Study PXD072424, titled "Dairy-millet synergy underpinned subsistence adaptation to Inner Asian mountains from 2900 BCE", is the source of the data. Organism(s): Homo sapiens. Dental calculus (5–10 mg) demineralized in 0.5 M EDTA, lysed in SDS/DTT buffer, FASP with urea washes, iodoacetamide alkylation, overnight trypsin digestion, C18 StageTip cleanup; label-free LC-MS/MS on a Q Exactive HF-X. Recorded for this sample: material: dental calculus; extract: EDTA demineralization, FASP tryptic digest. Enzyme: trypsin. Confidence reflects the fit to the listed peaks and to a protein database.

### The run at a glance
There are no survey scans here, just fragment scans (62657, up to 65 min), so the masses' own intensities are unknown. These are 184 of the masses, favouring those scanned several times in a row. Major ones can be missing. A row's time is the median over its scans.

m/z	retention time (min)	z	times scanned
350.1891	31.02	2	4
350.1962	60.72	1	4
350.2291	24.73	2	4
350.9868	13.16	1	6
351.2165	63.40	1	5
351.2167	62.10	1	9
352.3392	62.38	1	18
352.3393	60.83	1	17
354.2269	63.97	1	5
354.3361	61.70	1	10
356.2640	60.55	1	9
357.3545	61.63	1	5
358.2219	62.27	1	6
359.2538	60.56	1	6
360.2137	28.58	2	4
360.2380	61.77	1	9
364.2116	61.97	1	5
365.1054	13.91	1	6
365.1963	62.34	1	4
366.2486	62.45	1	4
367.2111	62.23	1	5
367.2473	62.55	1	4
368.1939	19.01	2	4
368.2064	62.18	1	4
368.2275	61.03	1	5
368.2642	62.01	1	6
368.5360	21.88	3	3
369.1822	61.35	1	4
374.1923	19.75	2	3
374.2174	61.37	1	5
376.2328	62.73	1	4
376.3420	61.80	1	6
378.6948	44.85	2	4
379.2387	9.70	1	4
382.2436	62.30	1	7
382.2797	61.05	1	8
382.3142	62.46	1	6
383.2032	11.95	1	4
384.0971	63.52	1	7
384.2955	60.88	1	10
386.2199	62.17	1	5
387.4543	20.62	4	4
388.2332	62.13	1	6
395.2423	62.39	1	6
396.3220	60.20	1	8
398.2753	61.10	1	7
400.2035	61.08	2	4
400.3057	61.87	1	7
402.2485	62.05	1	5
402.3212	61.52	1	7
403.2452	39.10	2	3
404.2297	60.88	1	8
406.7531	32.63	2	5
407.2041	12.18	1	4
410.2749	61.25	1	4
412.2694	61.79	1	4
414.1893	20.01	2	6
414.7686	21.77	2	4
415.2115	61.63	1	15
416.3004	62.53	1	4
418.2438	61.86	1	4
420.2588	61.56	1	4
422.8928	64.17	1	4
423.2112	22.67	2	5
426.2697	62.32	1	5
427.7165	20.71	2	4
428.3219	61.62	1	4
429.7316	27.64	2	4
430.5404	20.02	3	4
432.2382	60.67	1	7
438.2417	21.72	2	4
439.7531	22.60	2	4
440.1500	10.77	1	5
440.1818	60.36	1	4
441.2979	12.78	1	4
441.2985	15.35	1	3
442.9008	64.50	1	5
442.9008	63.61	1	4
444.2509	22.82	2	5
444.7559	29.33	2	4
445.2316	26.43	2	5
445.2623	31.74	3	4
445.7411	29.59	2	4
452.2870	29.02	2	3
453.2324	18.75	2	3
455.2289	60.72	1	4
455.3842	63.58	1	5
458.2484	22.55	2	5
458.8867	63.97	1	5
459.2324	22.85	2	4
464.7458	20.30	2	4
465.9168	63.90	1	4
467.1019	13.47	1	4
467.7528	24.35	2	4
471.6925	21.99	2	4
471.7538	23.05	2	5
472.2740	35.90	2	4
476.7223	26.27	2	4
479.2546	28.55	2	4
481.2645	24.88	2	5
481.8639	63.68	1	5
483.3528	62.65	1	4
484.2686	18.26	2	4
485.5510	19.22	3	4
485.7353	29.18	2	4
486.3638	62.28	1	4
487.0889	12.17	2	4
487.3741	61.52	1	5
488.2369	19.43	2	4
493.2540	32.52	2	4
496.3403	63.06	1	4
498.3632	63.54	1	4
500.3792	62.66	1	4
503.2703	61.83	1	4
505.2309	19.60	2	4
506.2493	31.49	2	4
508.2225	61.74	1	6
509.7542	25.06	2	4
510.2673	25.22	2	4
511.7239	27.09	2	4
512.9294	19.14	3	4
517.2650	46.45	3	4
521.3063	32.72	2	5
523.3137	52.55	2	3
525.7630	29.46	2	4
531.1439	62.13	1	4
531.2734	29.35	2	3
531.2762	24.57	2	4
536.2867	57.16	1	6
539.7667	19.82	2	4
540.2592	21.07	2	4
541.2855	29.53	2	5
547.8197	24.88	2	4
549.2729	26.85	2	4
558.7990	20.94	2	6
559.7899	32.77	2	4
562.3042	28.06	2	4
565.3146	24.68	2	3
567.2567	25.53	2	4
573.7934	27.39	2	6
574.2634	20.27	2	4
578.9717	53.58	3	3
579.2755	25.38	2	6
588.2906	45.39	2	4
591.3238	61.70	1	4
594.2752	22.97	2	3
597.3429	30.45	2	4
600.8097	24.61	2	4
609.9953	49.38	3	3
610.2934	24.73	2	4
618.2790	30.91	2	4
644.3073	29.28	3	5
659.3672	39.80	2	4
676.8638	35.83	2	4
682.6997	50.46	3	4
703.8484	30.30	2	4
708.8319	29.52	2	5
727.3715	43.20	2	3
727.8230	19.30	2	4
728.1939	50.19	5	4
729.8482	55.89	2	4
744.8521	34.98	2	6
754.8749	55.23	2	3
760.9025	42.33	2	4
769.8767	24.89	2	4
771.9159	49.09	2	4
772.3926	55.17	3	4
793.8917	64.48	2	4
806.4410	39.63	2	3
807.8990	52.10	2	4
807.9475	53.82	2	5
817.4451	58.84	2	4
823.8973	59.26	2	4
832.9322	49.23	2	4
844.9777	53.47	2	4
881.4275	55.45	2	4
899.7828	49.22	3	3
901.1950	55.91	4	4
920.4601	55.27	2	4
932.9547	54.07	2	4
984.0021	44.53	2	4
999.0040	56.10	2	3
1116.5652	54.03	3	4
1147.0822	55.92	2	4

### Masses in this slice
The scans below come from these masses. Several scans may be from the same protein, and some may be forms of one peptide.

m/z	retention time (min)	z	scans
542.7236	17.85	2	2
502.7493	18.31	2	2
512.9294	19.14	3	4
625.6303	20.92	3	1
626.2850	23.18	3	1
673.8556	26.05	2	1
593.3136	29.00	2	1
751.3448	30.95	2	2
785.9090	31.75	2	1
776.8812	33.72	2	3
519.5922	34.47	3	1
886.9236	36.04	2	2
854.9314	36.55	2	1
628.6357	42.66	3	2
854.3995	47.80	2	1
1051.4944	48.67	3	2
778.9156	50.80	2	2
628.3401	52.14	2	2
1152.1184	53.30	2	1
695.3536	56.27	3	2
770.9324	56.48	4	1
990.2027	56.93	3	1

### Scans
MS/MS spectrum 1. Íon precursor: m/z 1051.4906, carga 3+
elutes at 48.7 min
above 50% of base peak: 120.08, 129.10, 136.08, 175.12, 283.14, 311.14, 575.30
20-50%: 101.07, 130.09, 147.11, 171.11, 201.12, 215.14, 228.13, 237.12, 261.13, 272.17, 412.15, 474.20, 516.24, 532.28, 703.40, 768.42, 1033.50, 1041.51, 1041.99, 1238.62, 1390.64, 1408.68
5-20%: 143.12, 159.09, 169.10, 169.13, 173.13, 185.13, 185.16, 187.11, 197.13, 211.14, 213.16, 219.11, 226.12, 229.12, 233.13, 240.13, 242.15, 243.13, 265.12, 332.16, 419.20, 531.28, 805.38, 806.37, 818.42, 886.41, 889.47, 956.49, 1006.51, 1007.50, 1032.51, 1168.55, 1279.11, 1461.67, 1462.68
ID: TYM[Oxidation]LAFDVNDEKN[Deamidated]WGLSVYADKPETTK (0.75); TYM[Oxidation]LAFDVN[Deamidated]DEKNWGLSVYADKPETTK (0.05)
Source protein: Alpha-1-acid glycoprotein 1 (ORM1, P02763)
Identified fragments, taking the likeliest candidate:
120.08	imm. F
129.10	y1-18
130.09	y1-17
136.08	imm. Y
147.11	y1
159.09	imm. W
237.12	a2
265.12	b2
412.15	b3
575.30	y5
703.40	y6
818.42	y7
889.47	y8
1032.51	y18-18^2
1041.51	y18^2
1041.99	b18-18^2
1238.62	y11
1279.11	y22^2

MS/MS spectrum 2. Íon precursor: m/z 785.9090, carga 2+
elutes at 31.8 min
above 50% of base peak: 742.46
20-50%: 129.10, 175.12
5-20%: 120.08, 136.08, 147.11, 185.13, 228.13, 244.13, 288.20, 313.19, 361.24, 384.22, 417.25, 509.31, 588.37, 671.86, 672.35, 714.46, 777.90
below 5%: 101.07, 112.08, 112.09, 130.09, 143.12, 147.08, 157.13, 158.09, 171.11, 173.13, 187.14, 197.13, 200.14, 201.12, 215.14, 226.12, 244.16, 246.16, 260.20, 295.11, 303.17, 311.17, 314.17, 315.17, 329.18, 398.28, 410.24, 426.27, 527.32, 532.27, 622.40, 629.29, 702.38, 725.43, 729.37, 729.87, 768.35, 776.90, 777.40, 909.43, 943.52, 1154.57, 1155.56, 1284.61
ID: LNRQ[Deamidated]N[Deamidated]QIAVDEIR (0.40); LN[Deamidated]RQ[Deamidated]NQIAVDEIR (0.30); LN[Deamidated]RQN[Deamidated]QIAVDEIR (0.15)
Source protein: Myeloperoxidase (MPO, P05164)
Identified fragments, taking the likeliest candidate:
101.07	imm. Q
112.09	imm. R-17
158.09	y1-17
175.12	y1
200.14	a2
228.13	b2
288.20	y2
313.19	int(QIA)
417.25	y3
532.27	y4
672.35	y11^2
702.38	y6
729.37	y12^2
729.87	y12^2 isotope
776.90	parent-18^2
777.40	parent-17^2
777.90	parent-17^2 isotope
943.52	y8
1154.57	b10

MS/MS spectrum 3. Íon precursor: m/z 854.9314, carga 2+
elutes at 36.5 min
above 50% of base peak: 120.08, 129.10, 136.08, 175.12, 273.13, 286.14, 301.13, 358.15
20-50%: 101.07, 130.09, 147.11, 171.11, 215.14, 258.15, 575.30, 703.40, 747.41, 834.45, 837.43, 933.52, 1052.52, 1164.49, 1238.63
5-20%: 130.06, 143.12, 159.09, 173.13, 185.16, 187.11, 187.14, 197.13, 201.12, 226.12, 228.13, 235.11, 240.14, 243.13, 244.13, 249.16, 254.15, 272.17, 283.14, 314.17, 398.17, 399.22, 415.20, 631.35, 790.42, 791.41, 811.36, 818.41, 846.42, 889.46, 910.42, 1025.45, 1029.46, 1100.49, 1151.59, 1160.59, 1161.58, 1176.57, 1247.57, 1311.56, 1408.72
ID: NWGLSVYADKPETTK (0.99)
Source protein: Alpha-1-acid glycoprotein 1 (ORM1, P02763)
Identified fragments:
129.10	y1-18
130.09	y1-17
136.08	imm. Y
147.11	y1
159.09	imm. W
240.14	int(GLS-18)
258.15	int(GLS)
273.13	a2
301.13	b2
358.15	b3
575.30	y5
703.40	y6
818.41	y7
846.42	parent-17^2
889.46	y8
1052.52	y9
1151.59	y10
1238.63	y11
1408.72	y13

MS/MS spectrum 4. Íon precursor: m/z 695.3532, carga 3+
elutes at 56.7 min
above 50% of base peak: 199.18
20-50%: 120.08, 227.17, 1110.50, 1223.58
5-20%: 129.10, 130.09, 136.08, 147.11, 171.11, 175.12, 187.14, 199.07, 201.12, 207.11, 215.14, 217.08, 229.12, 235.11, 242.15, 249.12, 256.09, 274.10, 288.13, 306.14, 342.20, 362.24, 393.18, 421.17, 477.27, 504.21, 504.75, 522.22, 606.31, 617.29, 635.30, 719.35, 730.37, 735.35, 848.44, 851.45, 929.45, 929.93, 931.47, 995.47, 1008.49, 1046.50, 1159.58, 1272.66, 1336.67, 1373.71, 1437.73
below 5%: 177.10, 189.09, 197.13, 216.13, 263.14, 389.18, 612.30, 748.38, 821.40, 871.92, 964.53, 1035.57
ID: TWIFSGRC[Carbamidomethyl]GLTGRPGFGGR as its M+2 isotope (0.30)
Source protein: Cerebellar degeneration-related antigen 1 (CDR1, P51861), if the peptide is right
Identified fragments:
120.08	imm. F
175.12	y1
288.13	b2
504.75	b8^2
848.44	b7
1008.49	b8
1336.67	b12
1373.71	y13-17

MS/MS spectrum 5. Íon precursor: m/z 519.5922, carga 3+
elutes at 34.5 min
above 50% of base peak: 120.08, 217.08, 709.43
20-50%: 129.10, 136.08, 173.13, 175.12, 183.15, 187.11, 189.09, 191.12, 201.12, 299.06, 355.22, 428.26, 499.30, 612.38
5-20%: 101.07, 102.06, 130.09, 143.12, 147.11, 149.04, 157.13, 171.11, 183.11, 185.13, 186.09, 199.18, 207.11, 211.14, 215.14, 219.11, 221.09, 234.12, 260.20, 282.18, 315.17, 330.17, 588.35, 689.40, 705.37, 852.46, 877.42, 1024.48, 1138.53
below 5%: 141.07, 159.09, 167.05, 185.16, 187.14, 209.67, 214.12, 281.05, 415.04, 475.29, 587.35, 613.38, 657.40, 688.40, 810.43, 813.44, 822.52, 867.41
ID: AFTVNFGDTEEAKK (0.90)
Source protein: Alpha-1-antitrypsin (SERPINA1, P01009)
Identified fragments:
102.06	imm. E
120.08	imm. F
129.10	y1-18
130.09	y1-17
147.11	y1
191.12	a2
219.11	b2
315.17	int(TVN)
475.29	y4
705.37	y6
877.42	y8
1024.48	y9
1138.53	y10

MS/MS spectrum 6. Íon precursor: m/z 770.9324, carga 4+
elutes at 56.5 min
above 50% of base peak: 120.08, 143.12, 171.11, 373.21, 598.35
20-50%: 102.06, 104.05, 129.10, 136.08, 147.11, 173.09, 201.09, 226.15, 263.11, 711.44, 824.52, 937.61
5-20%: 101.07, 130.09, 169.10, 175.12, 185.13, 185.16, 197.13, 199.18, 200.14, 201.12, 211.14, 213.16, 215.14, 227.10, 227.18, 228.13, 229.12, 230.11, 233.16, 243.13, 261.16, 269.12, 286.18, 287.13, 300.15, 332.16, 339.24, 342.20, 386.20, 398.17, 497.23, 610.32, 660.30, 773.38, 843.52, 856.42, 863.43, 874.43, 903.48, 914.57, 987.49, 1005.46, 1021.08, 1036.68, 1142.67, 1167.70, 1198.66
ID: VAEGTQVLELPFKGDDITMVLILPKPEK (0.90)
Source protein: Antithrombin-III (SERPINC1, P01008)
Identified fragments:
101.07	imm. Q
102.06	imm. E
104.05	imm. M
120.08	imm. F
129.10	y1-18
130.09	y1-17
143.12	a2
147.11	y1
171.11	b2
173.09	int(AE-28)
185.16	int(VL-28)
197.13	int(IT-18)
199.18	int(LI-28)
200.14	int(QV-28)
201.09	int(AE)
201.12	int(DI-28)
211.14	int(LP)
213.16	int(VL)
215.14	int(IT)
226.15	int(PK)
227.10	int(PE)
227.18	int(LI)
228.13	int(QV)
229.12	int(DI)
230.11	int(TQ)
243.13	int(LE)
269.12	int(GTQ-18)
287.13	int(GTQ)
300.15	b3
332.16	int(TMV)
339.24	int(LPK)
342.20	int(VLE)
373.21	y3
386.20	int(GTQV)
598.35	y5
660.30	int(PFKGDD)
711.44	y6
824.52	y7
937.61	y8
1021.08	y18^2
1036.68	y9

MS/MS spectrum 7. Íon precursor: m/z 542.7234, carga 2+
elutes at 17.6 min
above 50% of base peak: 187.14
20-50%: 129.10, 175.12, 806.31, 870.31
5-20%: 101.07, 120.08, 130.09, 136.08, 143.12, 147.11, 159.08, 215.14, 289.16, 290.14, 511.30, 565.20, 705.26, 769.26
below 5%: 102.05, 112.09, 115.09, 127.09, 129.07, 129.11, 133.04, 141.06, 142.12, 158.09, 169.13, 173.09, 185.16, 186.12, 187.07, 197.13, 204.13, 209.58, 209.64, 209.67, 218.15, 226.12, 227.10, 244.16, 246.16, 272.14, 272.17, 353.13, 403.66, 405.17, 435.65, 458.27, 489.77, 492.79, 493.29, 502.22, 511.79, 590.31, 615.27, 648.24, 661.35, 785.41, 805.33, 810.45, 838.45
ID: TITGM[Oxidation]C[Carbamidomethyl]N[Deamidated]N[Deamidated]R (0.99)
Source protein: Myeloperoxidase (MPO, P05164)
Identified fragments:
112.09	imm. R-17
129.11	imm. R
133.04	imm. C(cam)
141.06	int(TG-18)
158.09	y1-17
159.08	int(TG)
175.12	y1
187.14	a2
197.13	b2-18
215.14	b2
272.14	y2-18
290.14	y2
403.66	y7-64^2
405.17	y3
435.65	y7^2
565.20	y4
648.24	y5-64
705.26	y6-64
769.26	y6
806.31	y7-64
870.31	y7

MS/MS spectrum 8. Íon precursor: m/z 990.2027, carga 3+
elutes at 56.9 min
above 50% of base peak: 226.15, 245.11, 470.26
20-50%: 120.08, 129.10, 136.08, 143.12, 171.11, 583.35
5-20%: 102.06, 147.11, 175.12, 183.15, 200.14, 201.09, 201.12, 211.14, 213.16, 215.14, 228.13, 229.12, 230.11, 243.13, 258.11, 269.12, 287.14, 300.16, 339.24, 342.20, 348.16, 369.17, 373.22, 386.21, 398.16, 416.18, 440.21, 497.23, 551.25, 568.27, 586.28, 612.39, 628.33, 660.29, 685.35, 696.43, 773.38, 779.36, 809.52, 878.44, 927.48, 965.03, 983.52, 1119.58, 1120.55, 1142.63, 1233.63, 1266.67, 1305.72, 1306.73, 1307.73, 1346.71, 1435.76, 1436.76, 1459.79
Relative to scan 6, this peptide measures about 112.11 Da lighter. Shared peaks include scan 6's b2 and b3. Shifted by that mass, divided by the ion's charge: scan 6's y18^2 to 965.03 (y17^2 here).
ID: VAEGTQVLELPFKGDDITM[Oxidation]VLILPKPE (0.80); VAEGTQVLELP[Oxidation]FKGDDITMVLILPKPE (0.05)
Source protein: Antithrombin-III (SERPINC1, P01008)
Identified fragments, taking the likeliest candidate:
102.06	imm. E
120.08	imm. F
143.12	a2
171.11	b2
183.15	int(LP-28)
200.14	int(QV-28)
201.09	int(AE)
211.14	int(LP)
213.16	int(VL)
215.14	int(IT)
226.15	int(PK)
228.13	int(QV)
230.11	int(TQ)
243.13	int(LE)
245.11	y2
258.11	int(AEG)
269.12	int(GTQ-18)
287.14	int(GTQ)
300.16	b3
339.24	int(LPK)
342.20	int(VLE)
348.16	int(TM[Oxidation]V)
386.21	int(GTQV)
416.18	int(EGTQ)
440.21	b5-18
470.26	y4
568.27	b6-18
583.35	y5
586.28	b6
685.35	b7
696.43	y6
809.52	y7
927.48	b9
965.03	y17^2
1142.63	y20^2
1266.67	b12-18
1306.73	y23^2

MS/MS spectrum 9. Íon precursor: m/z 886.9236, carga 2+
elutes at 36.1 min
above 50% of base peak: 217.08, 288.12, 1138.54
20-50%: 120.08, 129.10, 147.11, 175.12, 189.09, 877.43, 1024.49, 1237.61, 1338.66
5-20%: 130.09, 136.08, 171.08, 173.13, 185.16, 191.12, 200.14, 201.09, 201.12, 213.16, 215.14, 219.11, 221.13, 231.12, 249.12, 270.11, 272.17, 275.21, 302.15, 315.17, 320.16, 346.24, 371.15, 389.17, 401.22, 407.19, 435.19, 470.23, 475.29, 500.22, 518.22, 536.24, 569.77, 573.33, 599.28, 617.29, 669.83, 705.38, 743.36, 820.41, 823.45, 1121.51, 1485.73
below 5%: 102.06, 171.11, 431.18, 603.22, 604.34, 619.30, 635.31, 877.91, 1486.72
Compared with scan 5, this peptide measures about 216.08 Da heavier. Recurring here: that scan's y1, y4, y6, y8, y9 and y10. Moved by the same mass: scan 5's b2 to 435.19 (b4 here).
ID: SEAFTVNFGDTEEAKK (0.99)
Source protein: Alpha-1-antitrypsin (SERPINA1, P01009)
Identified fragments:
102.06	imm. E
120.08	imm. F
129.10	y1-18
130.09	y1-17
147.11	y1
173.13	int(TV-28)
189.09	a2
191.12	int(AF-28)
200.14	int(AK)
201.09	int(EA)
201.12	int(TV)
217.08	b2
219.11	int(AF)
221.13	int(FT-28)
249.12	int(FT)
270.11	b3-18
275.21	y2
288.12	b3
302.15	int(AFT-18)
315.17	int(TVN)
320.16	int(AFT)
346.24	y3
407.19	a4
435.19	b4
475.29	y4
518.22	b5-18
536.24	b5
569.77	y10^2
604.34	y5
617.29	b6-18
619.30	y11^2
635.31	b6
669.83	y12^2
705.38	y6
743.36	y13^2
820.41	y7
877.43	y8
877.91	parent-18^2
1024.49	y9
1121.51	y10-17
1138.54	y10
1237.61	y11
1338.66	y12
1485.73	y13

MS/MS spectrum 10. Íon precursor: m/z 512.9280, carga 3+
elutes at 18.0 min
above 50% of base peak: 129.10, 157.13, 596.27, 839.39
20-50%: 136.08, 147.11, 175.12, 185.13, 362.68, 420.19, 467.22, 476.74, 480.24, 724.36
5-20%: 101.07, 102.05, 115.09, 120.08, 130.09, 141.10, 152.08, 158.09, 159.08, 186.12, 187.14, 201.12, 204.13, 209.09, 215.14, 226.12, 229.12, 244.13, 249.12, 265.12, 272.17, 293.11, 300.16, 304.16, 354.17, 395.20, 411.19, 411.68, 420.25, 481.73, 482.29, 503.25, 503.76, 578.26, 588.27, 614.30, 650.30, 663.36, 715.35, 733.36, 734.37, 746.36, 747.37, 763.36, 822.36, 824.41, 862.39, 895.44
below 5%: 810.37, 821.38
ID: KGQRDLYSGLN[Deamidated]Q[Deamidated]R (0.75)
Source protein: T-cell surface glycoprotein CD3 epsilon chain (CD3E, P07766), if the peptide is right
Identified fragments:
101.07	imm. Q
136.08	imm. Y
158.09	y1-17
175.12	y1
186.12	b2
304.16	y2
411.19	y7-18^2
411.68	y7-17^2
420.19	y7^2
476.74	y8^2
821.38	y7-18
822.36	y7-17
839.39	y7

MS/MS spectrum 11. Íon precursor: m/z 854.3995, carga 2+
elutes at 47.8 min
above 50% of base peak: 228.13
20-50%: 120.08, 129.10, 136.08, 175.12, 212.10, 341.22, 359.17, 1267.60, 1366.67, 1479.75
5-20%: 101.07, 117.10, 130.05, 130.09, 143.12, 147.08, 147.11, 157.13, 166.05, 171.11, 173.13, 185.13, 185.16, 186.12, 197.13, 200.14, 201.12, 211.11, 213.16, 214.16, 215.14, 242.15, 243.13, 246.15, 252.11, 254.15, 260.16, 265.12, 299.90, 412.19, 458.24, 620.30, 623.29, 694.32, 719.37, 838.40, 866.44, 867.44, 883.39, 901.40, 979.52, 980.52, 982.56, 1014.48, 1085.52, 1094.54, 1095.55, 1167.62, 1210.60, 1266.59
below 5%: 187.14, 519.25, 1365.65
ID: GGHFC[Carbamidomethyl]GATLIAPNFVM[Oxidation] (0.90)
Source protein: Neutrophil elastase (ELANE, P08246)
Identified fragments:
120.08	imm. F
166.05	y1
201.12	y2-64
252.11	b3
265.12	y2
412.19	y3
623.29	y5
694.32	y6
883.39	b9-18
901.40	b9
1014.48	b10
1085.52	b11

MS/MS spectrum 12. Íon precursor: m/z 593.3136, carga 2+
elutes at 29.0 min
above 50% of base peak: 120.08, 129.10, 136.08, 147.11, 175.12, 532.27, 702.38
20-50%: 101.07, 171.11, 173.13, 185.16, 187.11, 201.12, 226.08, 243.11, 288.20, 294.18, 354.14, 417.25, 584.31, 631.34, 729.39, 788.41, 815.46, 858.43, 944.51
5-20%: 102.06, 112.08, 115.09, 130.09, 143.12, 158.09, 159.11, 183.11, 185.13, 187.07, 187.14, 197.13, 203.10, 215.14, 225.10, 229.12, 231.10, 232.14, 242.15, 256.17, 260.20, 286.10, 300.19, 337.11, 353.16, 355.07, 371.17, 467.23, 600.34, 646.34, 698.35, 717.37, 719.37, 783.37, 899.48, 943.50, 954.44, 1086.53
ID: QNQIAVDEIR (0.99)
Source protein: Myeloperoxidase (MPO, P05164)
Identified fragments:
101.07	a1
102.06	imm. E
158.09	y1-17
175.12	y1
225.10	b2-18
226.08	b2-17
243.11	b2
288.20	y2
353.16	b3-18
354.14	b3-17
371.17	b3
417.25	y3
467.23	b4-17
532.27	y4
584.31	parent-18^2
631.34	y5
702.38	y6
815.46	y7

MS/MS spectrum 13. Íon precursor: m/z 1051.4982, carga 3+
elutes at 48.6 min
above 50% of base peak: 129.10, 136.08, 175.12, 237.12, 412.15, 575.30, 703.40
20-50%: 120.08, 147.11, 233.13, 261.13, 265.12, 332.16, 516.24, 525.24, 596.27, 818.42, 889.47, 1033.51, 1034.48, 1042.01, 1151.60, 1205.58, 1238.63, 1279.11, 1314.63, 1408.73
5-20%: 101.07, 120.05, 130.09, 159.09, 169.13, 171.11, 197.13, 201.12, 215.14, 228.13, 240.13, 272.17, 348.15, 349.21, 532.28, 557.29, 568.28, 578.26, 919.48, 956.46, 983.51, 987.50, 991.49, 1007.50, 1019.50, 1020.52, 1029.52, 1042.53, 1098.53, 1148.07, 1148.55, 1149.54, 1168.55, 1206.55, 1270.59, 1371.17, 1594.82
Compared with scan 3, this peptide measures about 1443.62 Da heavier. The peaks in common include that scan's y1, y5, y6, y7, y8, y10, y11 and y13.
ID: TYM[Oxidation]LAFDVN[Deamidated]DEKNWGLSVYADKPETTK (0.50); TYM[Oxidation]LAFDVNDEKN[Deamidated]WGLSVYADKPETTK (0.45)
Source protein: Alpha-1-acid glycoprotein 1 (ORM1, P02763)
Identified fragments, taking the likeliest candidate:
120.08	imm. F
129.10	y1-18
130.09	y1-17
136.08	imm. Y
147.11	y1
159.09	imm. W
171.11	int(GL)
201.12	int(LS)
233.13	int(M[Oxidation]L-28)
237.12	a2
261.13	int(M[Oxidation]L)
265.12	b2
332.16	int(M[Oxidation]LA)
348.15	b3-64
349.21	y3
412.15	b3
525.24	b4
532.28	b5-64
557.29	y5-18
568.28	a5
575.30	y5
578.26	b5-18
596.27	b5
703.40	y6
818.42	y7
889.47	y8
983.51	y17^2
1098.53	y19^2
1148.07	y20^2
1151.60	y10
1205.58	y21^2
1238.63	y11
1270.59	y22-17^2
1279.11	y22^2
1314.63	y23^2
1371.17	y24^2
1408.73	y13
1594.82	y14

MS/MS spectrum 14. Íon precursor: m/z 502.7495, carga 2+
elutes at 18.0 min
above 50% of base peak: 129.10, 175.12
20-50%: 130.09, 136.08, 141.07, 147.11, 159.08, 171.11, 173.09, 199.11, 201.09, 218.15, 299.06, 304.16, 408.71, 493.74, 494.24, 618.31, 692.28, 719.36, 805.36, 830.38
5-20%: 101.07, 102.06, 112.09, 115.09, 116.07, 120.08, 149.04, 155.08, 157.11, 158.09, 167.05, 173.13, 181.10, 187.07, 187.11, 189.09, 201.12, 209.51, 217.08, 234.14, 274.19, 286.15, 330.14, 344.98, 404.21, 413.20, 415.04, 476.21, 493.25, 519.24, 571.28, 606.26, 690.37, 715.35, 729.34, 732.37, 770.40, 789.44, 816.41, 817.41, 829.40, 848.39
ID: RQ[Deamidated]IC[Carbamidomethyl]VGDR (0.99)
Source protein: Cathepsin G (CTSG, P08311)
Identified fragments:
112.09	imm. R-17
157.11	y1-18
158.09	y1-17
175.12	y1
286.15	b2
330.14	y3-17
493.74	parent-18^2
494.24	parent-17^2
606.26	y5
715.35	b6
719.36	y6
830.38	b7
848.39	y7

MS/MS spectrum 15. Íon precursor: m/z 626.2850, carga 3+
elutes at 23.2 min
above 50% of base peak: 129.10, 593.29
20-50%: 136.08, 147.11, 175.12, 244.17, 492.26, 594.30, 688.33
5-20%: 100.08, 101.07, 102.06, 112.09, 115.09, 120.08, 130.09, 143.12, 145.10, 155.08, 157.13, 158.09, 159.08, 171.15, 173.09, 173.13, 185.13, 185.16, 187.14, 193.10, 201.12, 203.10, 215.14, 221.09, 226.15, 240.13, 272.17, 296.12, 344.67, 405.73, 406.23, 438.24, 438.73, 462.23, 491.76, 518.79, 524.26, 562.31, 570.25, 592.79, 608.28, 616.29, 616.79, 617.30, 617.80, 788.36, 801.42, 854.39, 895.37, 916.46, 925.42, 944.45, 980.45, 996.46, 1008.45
ID: ATEDEGSEQ[Deamidated]KIPEATN[Deamidated]R (0.80)
Source protein: Antithrombin-III (SERPINC1, P01008), if the peptide is right
Identified fragments:
102.06	imm. E
112.09	imm. R-17
145.10	a2
155.08	b2-18
158.09	y1-17
173.09	b2
175.12	y1
344.67	y6^2
462.23	y4
594.30	y10^2
688.33	y6
788.36	y14^2
801.42	y7

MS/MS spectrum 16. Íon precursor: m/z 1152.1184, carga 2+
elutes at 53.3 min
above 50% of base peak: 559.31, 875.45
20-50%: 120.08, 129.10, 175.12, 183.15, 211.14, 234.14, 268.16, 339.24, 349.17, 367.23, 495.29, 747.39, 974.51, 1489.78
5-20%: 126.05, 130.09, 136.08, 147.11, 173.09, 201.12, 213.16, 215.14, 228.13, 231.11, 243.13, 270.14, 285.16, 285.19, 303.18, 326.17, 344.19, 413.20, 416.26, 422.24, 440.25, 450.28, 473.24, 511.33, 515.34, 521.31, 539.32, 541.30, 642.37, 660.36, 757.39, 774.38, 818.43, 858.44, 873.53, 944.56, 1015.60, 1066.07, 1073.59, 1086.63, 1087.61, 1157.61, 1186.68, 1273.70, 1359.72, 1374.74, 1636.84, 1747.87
ID: GIPGPVGAAGATGARGLVGEPGPAGSK as its M+2 isotope (0.40)
Source protein: Collagen alpha-2(I) chain (COL1A2, P08123), if the peptide is right
Identified fragments:
129.10	y1-18
130.09	y1-17
147.11	y1
234.14	y2
268.16	b3
344.19	y4-18
422.24	b5
521.31	b6
818.43	y19-17^2
1066.07	y25^2

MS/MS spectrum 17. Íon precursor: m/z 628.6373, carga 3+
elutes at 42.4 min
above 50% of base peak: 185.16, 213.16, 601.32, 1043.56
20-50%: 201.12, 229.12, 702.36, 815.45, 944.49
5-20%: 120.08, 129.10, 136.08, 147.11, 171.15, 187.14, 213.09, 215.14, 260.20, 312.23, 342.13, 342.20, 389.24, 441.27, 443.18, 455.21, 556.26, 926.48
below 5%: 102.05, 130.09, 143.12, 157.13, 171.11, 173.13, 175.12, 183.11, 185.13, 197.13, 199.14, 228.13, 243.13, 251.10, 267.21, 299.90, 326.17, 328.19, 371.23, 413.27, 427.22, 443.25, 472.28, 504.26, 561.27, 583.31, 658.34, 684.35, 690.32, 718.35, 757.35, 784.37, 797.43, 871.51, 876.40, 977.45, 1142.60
ID: unassigned

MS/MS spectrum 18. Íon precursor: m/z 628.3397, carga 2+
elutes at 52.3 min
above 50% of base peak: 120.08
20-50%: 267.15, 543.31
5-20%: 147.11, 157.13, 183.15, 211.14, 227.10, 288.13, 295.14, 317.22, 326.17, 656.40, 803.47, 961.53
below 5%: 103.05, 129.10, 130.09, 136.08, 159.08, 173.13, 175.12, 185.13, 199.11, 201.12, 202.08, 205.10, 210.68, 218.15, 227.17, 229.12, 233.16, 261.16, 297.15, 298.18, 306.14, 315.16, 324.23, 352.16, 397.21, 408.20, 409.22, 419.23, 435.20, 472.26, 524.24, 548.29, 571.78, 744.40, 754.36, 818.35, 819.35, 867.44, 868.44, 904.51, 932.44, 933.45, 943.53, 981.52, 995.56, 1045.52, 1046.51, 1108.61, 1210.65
ID: FFGTFLPEVAK (0.99)
Source protein: Bactericidal permeability-increasing protein (BPI, P17213)
Identified fragments:
120.08	imm. F
129.10	y1-18
130.09	y1-17
147.11	y1
159.08	int(GT)
183.15	int(LP-28)
199.11	int(PE-28)
201.12	y2-17
205.10	int(FG)
211.14	int(LP)
218.15	y2
227.10	int(PE)
229.12	int(EV)
233.16	int(FL-28)
261.16	int(FL)
267.15	a2
288.13	int(FGT-18)
295.14	b2
306.14	int(FGT)
317.22	y3
326.17	int(PEV)
352.16	b3
397.21	int(PEVA)
419.23	int(GTFL)
435.20	b4-18
472.26	y9-18^2
543.31	y5
656.40	y6
803.47	y7
904.51	y8
943.53	y9-18
961.53	y9

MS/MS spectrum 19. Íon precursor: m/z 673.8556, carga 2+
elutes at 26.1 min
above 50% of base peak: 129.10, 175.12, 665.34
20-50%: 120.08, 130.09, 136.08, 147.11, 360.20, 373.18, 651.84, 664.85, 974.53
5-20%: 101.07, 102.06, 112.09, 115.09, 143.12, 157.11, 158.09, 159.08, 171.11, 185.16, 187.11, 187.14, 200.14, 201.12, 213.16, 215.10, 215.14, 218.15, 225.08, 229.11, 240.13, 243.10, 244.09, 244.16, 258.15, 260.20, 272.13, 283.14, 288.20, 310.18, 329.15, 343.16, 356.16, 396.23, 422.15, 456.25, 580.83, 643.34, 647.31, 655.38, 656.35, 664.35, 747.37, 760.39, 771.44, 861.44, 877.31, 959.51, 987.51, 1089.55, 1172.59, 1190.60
ID: KQLDTLGN[Deamidated]DKGR as its M+1 isotope (0.40); VGTDLLEEEITK (0.15); KQ[Deamidated]LDTLGN[Deamidated]DKGR (0.10)
Source protein: Keratin, type II cytoskeletal 4 (KRT4, P19013) (or a close relative), a common contaminant, if the peptide is right
Identified fragments, taking the likeliest candidate:
101.07	imm. Q
112.09	imm. R-17
157.11	y1-18
158.09	y1-17
175.12	y1
240.13	b2-17
647.31	y6
664.35	parent-18^2
664.85	parent-17^2
760.39	y7
861.44	y8
1089.55	y10

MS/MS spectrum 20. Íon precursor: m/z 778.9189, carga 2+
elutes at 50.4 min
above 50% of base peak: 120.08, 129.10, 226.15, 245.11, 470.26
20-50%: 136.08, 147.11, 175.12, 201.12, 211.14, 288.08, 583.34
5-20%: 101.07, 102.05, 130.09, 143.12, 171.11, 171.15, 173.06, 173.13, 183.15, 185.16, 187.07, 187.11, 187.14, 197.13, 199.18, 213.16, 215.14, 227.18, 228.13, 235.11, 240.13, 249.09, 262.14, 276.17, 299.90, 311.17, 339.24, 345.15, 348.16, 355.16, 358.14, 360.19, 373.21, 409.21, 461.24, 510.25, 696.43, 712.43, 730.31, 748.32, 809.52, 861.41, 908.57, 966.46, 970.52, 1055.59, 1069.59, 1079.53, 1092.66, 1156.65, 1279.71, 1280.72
ID: GDDITM[Oxidation]VLILPKPE (0.99)
Source protein: Antithrombin-III (SERPINC1, P01008)
Identified fragments:
102.05	imm. E
173.06	b2
245.11	y2
288.08	b3
339.24	int(LPK)
348.16	int(TM[Oxidation]V)
360.19	int(M[Oxidation]VL)
373.21	y3
461.24	int(ITM[Oxidation]V)
470.26	y4
583.34	y5
696.43	y6
730.31	b7-18
748.32	b7
809.52	y7
861.41	b8
908.57	y8
1156.65	y10

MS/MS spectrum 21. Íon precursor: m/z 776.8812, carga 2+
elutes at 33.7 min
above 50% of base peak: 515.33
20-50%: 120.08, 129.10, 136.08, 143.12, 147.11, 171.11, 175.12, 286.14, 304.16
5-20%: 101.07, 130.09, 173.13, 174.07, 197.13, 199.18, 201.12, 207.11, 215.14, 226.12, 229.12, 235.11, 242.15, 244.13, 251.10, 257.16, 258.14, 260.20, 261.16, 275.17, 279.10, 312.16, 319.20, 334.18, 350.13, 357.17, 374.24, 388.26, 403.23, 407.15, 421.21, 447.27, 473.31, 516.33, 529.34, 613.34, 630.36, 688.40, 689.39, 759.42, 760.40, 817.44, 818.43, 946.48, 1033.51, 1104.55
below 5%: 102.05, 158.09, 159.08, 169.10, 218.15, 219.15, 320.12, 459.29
ID: GLDYASQ[Deamidated]Q[Deamidated]GTAALQK (0.99)
Source protein: Bactericidal permeability-increasing protein (BPI, P17213)
Identified fragments:
101.07	imm. Q
129.10	y1-18
130.09	y1-17
136.08	imm. Y
143.12	a2
147.11	y1
171.11	b2
226.12	int(TAA-18)
244.13	int(TAA)
257.16	y2-18
258.14	a3
275.17	y2
286.14	b3
350.13	int(DYA)
388.26	y3
459.29	y4
688.40	y7
817.44	y8
946.48	y9
1033.51	y10
1104.55	y11

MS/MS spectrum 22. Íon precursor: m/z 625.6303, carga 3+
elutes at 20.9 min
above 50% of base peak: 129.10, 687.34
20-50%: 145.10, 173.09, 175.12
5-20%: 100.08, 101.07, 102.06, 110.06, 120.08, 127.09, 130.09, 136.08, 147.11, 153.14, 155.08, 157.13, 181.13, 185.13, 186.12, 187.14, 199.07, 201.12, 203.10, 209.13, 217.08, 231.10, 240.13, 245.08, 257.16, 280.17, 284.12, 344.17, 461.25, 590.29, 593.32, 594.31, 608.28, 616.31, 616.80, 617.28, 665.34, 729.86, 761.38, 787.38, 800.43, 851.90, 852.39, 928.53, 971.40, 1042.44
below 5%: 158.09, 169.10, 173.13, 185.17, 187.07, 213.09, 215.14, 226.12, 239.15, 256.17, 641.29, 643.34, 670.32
ID: ATEDEGSEQKIPEATNR (0.99)
Source protein: Antithrombin-III (SERPINC1, P01008)
Identified fragments:
101.07	imm. Q
102.06	imm. E
145.10	a2
155.08	b2-18
158.09	y1-17
173.09	b2
175.12	y1
187.07	int(EG)
199.07	int(SE-18)
203.10	int(TE-28)
213.09	int(TE-18)
217.08	int(SE)
231.10	int(TE)
245.08	int(ED)
257.16	int(QK)
284.12	b3-18
344.17	y6^2
461.25	y4
590.29	y5
593.32	y10^2
665.34	y12^2
670.32	y6-17
687.34	y6
729.86	y13^2
787.38	y14^2
800.43	y7
851.90	y15^2
852.39	y15^2 isotope
928.53	y8

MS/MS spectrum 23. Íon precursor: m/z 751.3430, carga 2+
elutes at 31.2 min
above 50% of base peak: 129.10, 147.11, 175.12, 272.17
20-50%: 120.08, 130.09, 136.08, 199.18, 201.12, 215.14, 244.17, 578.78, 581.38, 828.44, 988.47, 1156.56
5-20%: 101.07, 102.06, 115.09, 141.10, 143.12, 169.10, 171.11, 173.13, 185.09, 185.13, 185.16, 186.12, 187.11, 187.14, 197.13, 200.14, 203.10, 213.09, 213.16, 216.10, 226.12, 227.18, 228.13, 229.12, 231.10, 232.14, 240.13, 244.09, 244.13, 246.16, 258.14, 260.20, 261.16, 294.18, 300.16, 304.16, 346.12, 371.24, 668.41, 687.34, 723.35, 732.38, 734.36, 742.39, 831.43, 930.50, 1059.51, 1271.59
ID: TEDPAC[Carbamidomethyl]C[Carbamidomethyl]SPIVPR (0.99)
Source protein: Peptidoglycan recognition protein 1 (PGLYRP1, O75594)
Identified fragments:
102.06	imm. E
175.12	y1
203.10	a2
213.09	b2-18
231.10	b2
272.17	y2
346.12	b3
371.24	y3
578.78	y10^2
581.38	y5
668.41	y6
828.44	y7
988.47	y8
1059.51	y9
1156.56	y10
1271.59	y11

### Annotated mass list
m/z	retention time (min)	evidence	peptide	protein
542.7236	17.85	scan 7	TITGM[Oxidation]C[Carbamidomethyl]N[Deamidated]N[Deamidated]R	MPO
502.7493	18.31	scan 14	RQ[Deamidated]IC[Carbamidomethyl]VGDR	CTSG
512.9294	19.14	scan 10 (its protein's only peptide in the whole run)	KGQRDLYSGLN[Deamidated]Q[Deamidated]R (uncertain)	CD3E, if the peptide is right (rests on one peptide)
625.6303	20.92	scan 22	ATEDEGSEQKIPEATNR	SERPINC1
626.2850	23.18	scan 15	ATEDEGSEQ[Deamidated]KIPEATN[Deamidated]R (uncertain)	SERPINC1, if the peptide is right
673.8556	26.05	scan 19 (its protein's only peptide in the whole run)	KQLDTLGN[Deamidated]DKGR as its M+1 isotope (only a guess)	KRT4 (or a close relative), a contaminant, if the peptide is right (rests on one peptide)
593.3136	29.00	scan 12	QNQIAVDEIR	MPO
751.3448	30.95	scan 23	TEDPAC[Carbamidomethyl]C[Carbamidomethyl]SPIVPR	PGLYRP1
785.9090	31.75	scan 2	LNRQ[Deamidated]N[Deamidated]QIAVDEIR (site uncertain)	MPO
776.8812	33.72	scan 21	GLDYASQ[Deamidated]Q[Deamidated]GTAALQK	BPI
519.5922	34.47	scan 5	AFTVNFGDTEEAKK	SERPINA1
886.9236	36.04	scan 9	SEAFTVNFGDTEEAKK	SERPINA1
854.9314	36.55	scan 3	NWGLSVYADKPETTK	ORM1
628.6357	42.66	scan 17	unlabelled	-
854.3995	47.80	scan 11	GGHFC[Carbamidomethyl]GATLIAPNFVM[Oxidation]	ELANE
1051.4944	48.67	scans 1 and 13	TYM[Oxidation]LAFDVNDEKN[Deamidated]WGLSVYADKPETTK (site uncertain)	ORM1
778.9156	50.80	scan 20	GDDITM[Oxidation]VLILPKPE	SERPINC1
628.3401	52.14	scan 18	FFGTFLPEVAK	BPI
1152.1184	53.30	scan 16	GIPGPVGAAGATGARGLVGEPGPAGSK as its M+2 isotope (only a guess)	COL1A2, if the peptide is right
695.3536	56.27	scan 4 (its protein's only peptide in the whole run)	TWIFSGRC[Carbamidomethyl]GLTGRPGFGGR as its M+2 isotope (only a guess)	CDR1, if the peptide is right (rests on one peptide)
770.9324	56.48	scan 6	VAEGTQVLELPFKGDDITMVLILPKPEK	SERPINC1
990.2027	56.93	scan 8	VAEGTQVLELPFKGDDITM[Oxidation]VLILPKPE (site uncertain)	SERPINC1

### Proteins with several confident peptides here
- Scans 1, 3 and 13: 2 peptides of Alpha-1-acid glycoprotein 1 (ORM1, P02763). These scans cover residues 127-153 of its 201 residues.
- Scans 2, 7 and 12: 3 peptides of Myeloperoxidase (MPO, P05164). These scans cover residues 175-183 and 557-569 of its 745 residues.
- Scans 5 and 9: 2 peptides of Alpha-1-antitrypsin (SERPINA1, P01009). These scans cover residues 164-179 of its 418 residues.
- Scans 6, 8, 20 and 22: 4 peptides of Antithrombin-III (SERPINC1, P01008). These scans cover residues 62-78 and 295-322 of its 464 residues. Scan 15 may belong here too.
- Scans 18 and 21: 2 peptides of Bactericidal permeability-increasing protein (BPI, P17213). These scans cover residues 44-58 and 328-338 of its 487 residues.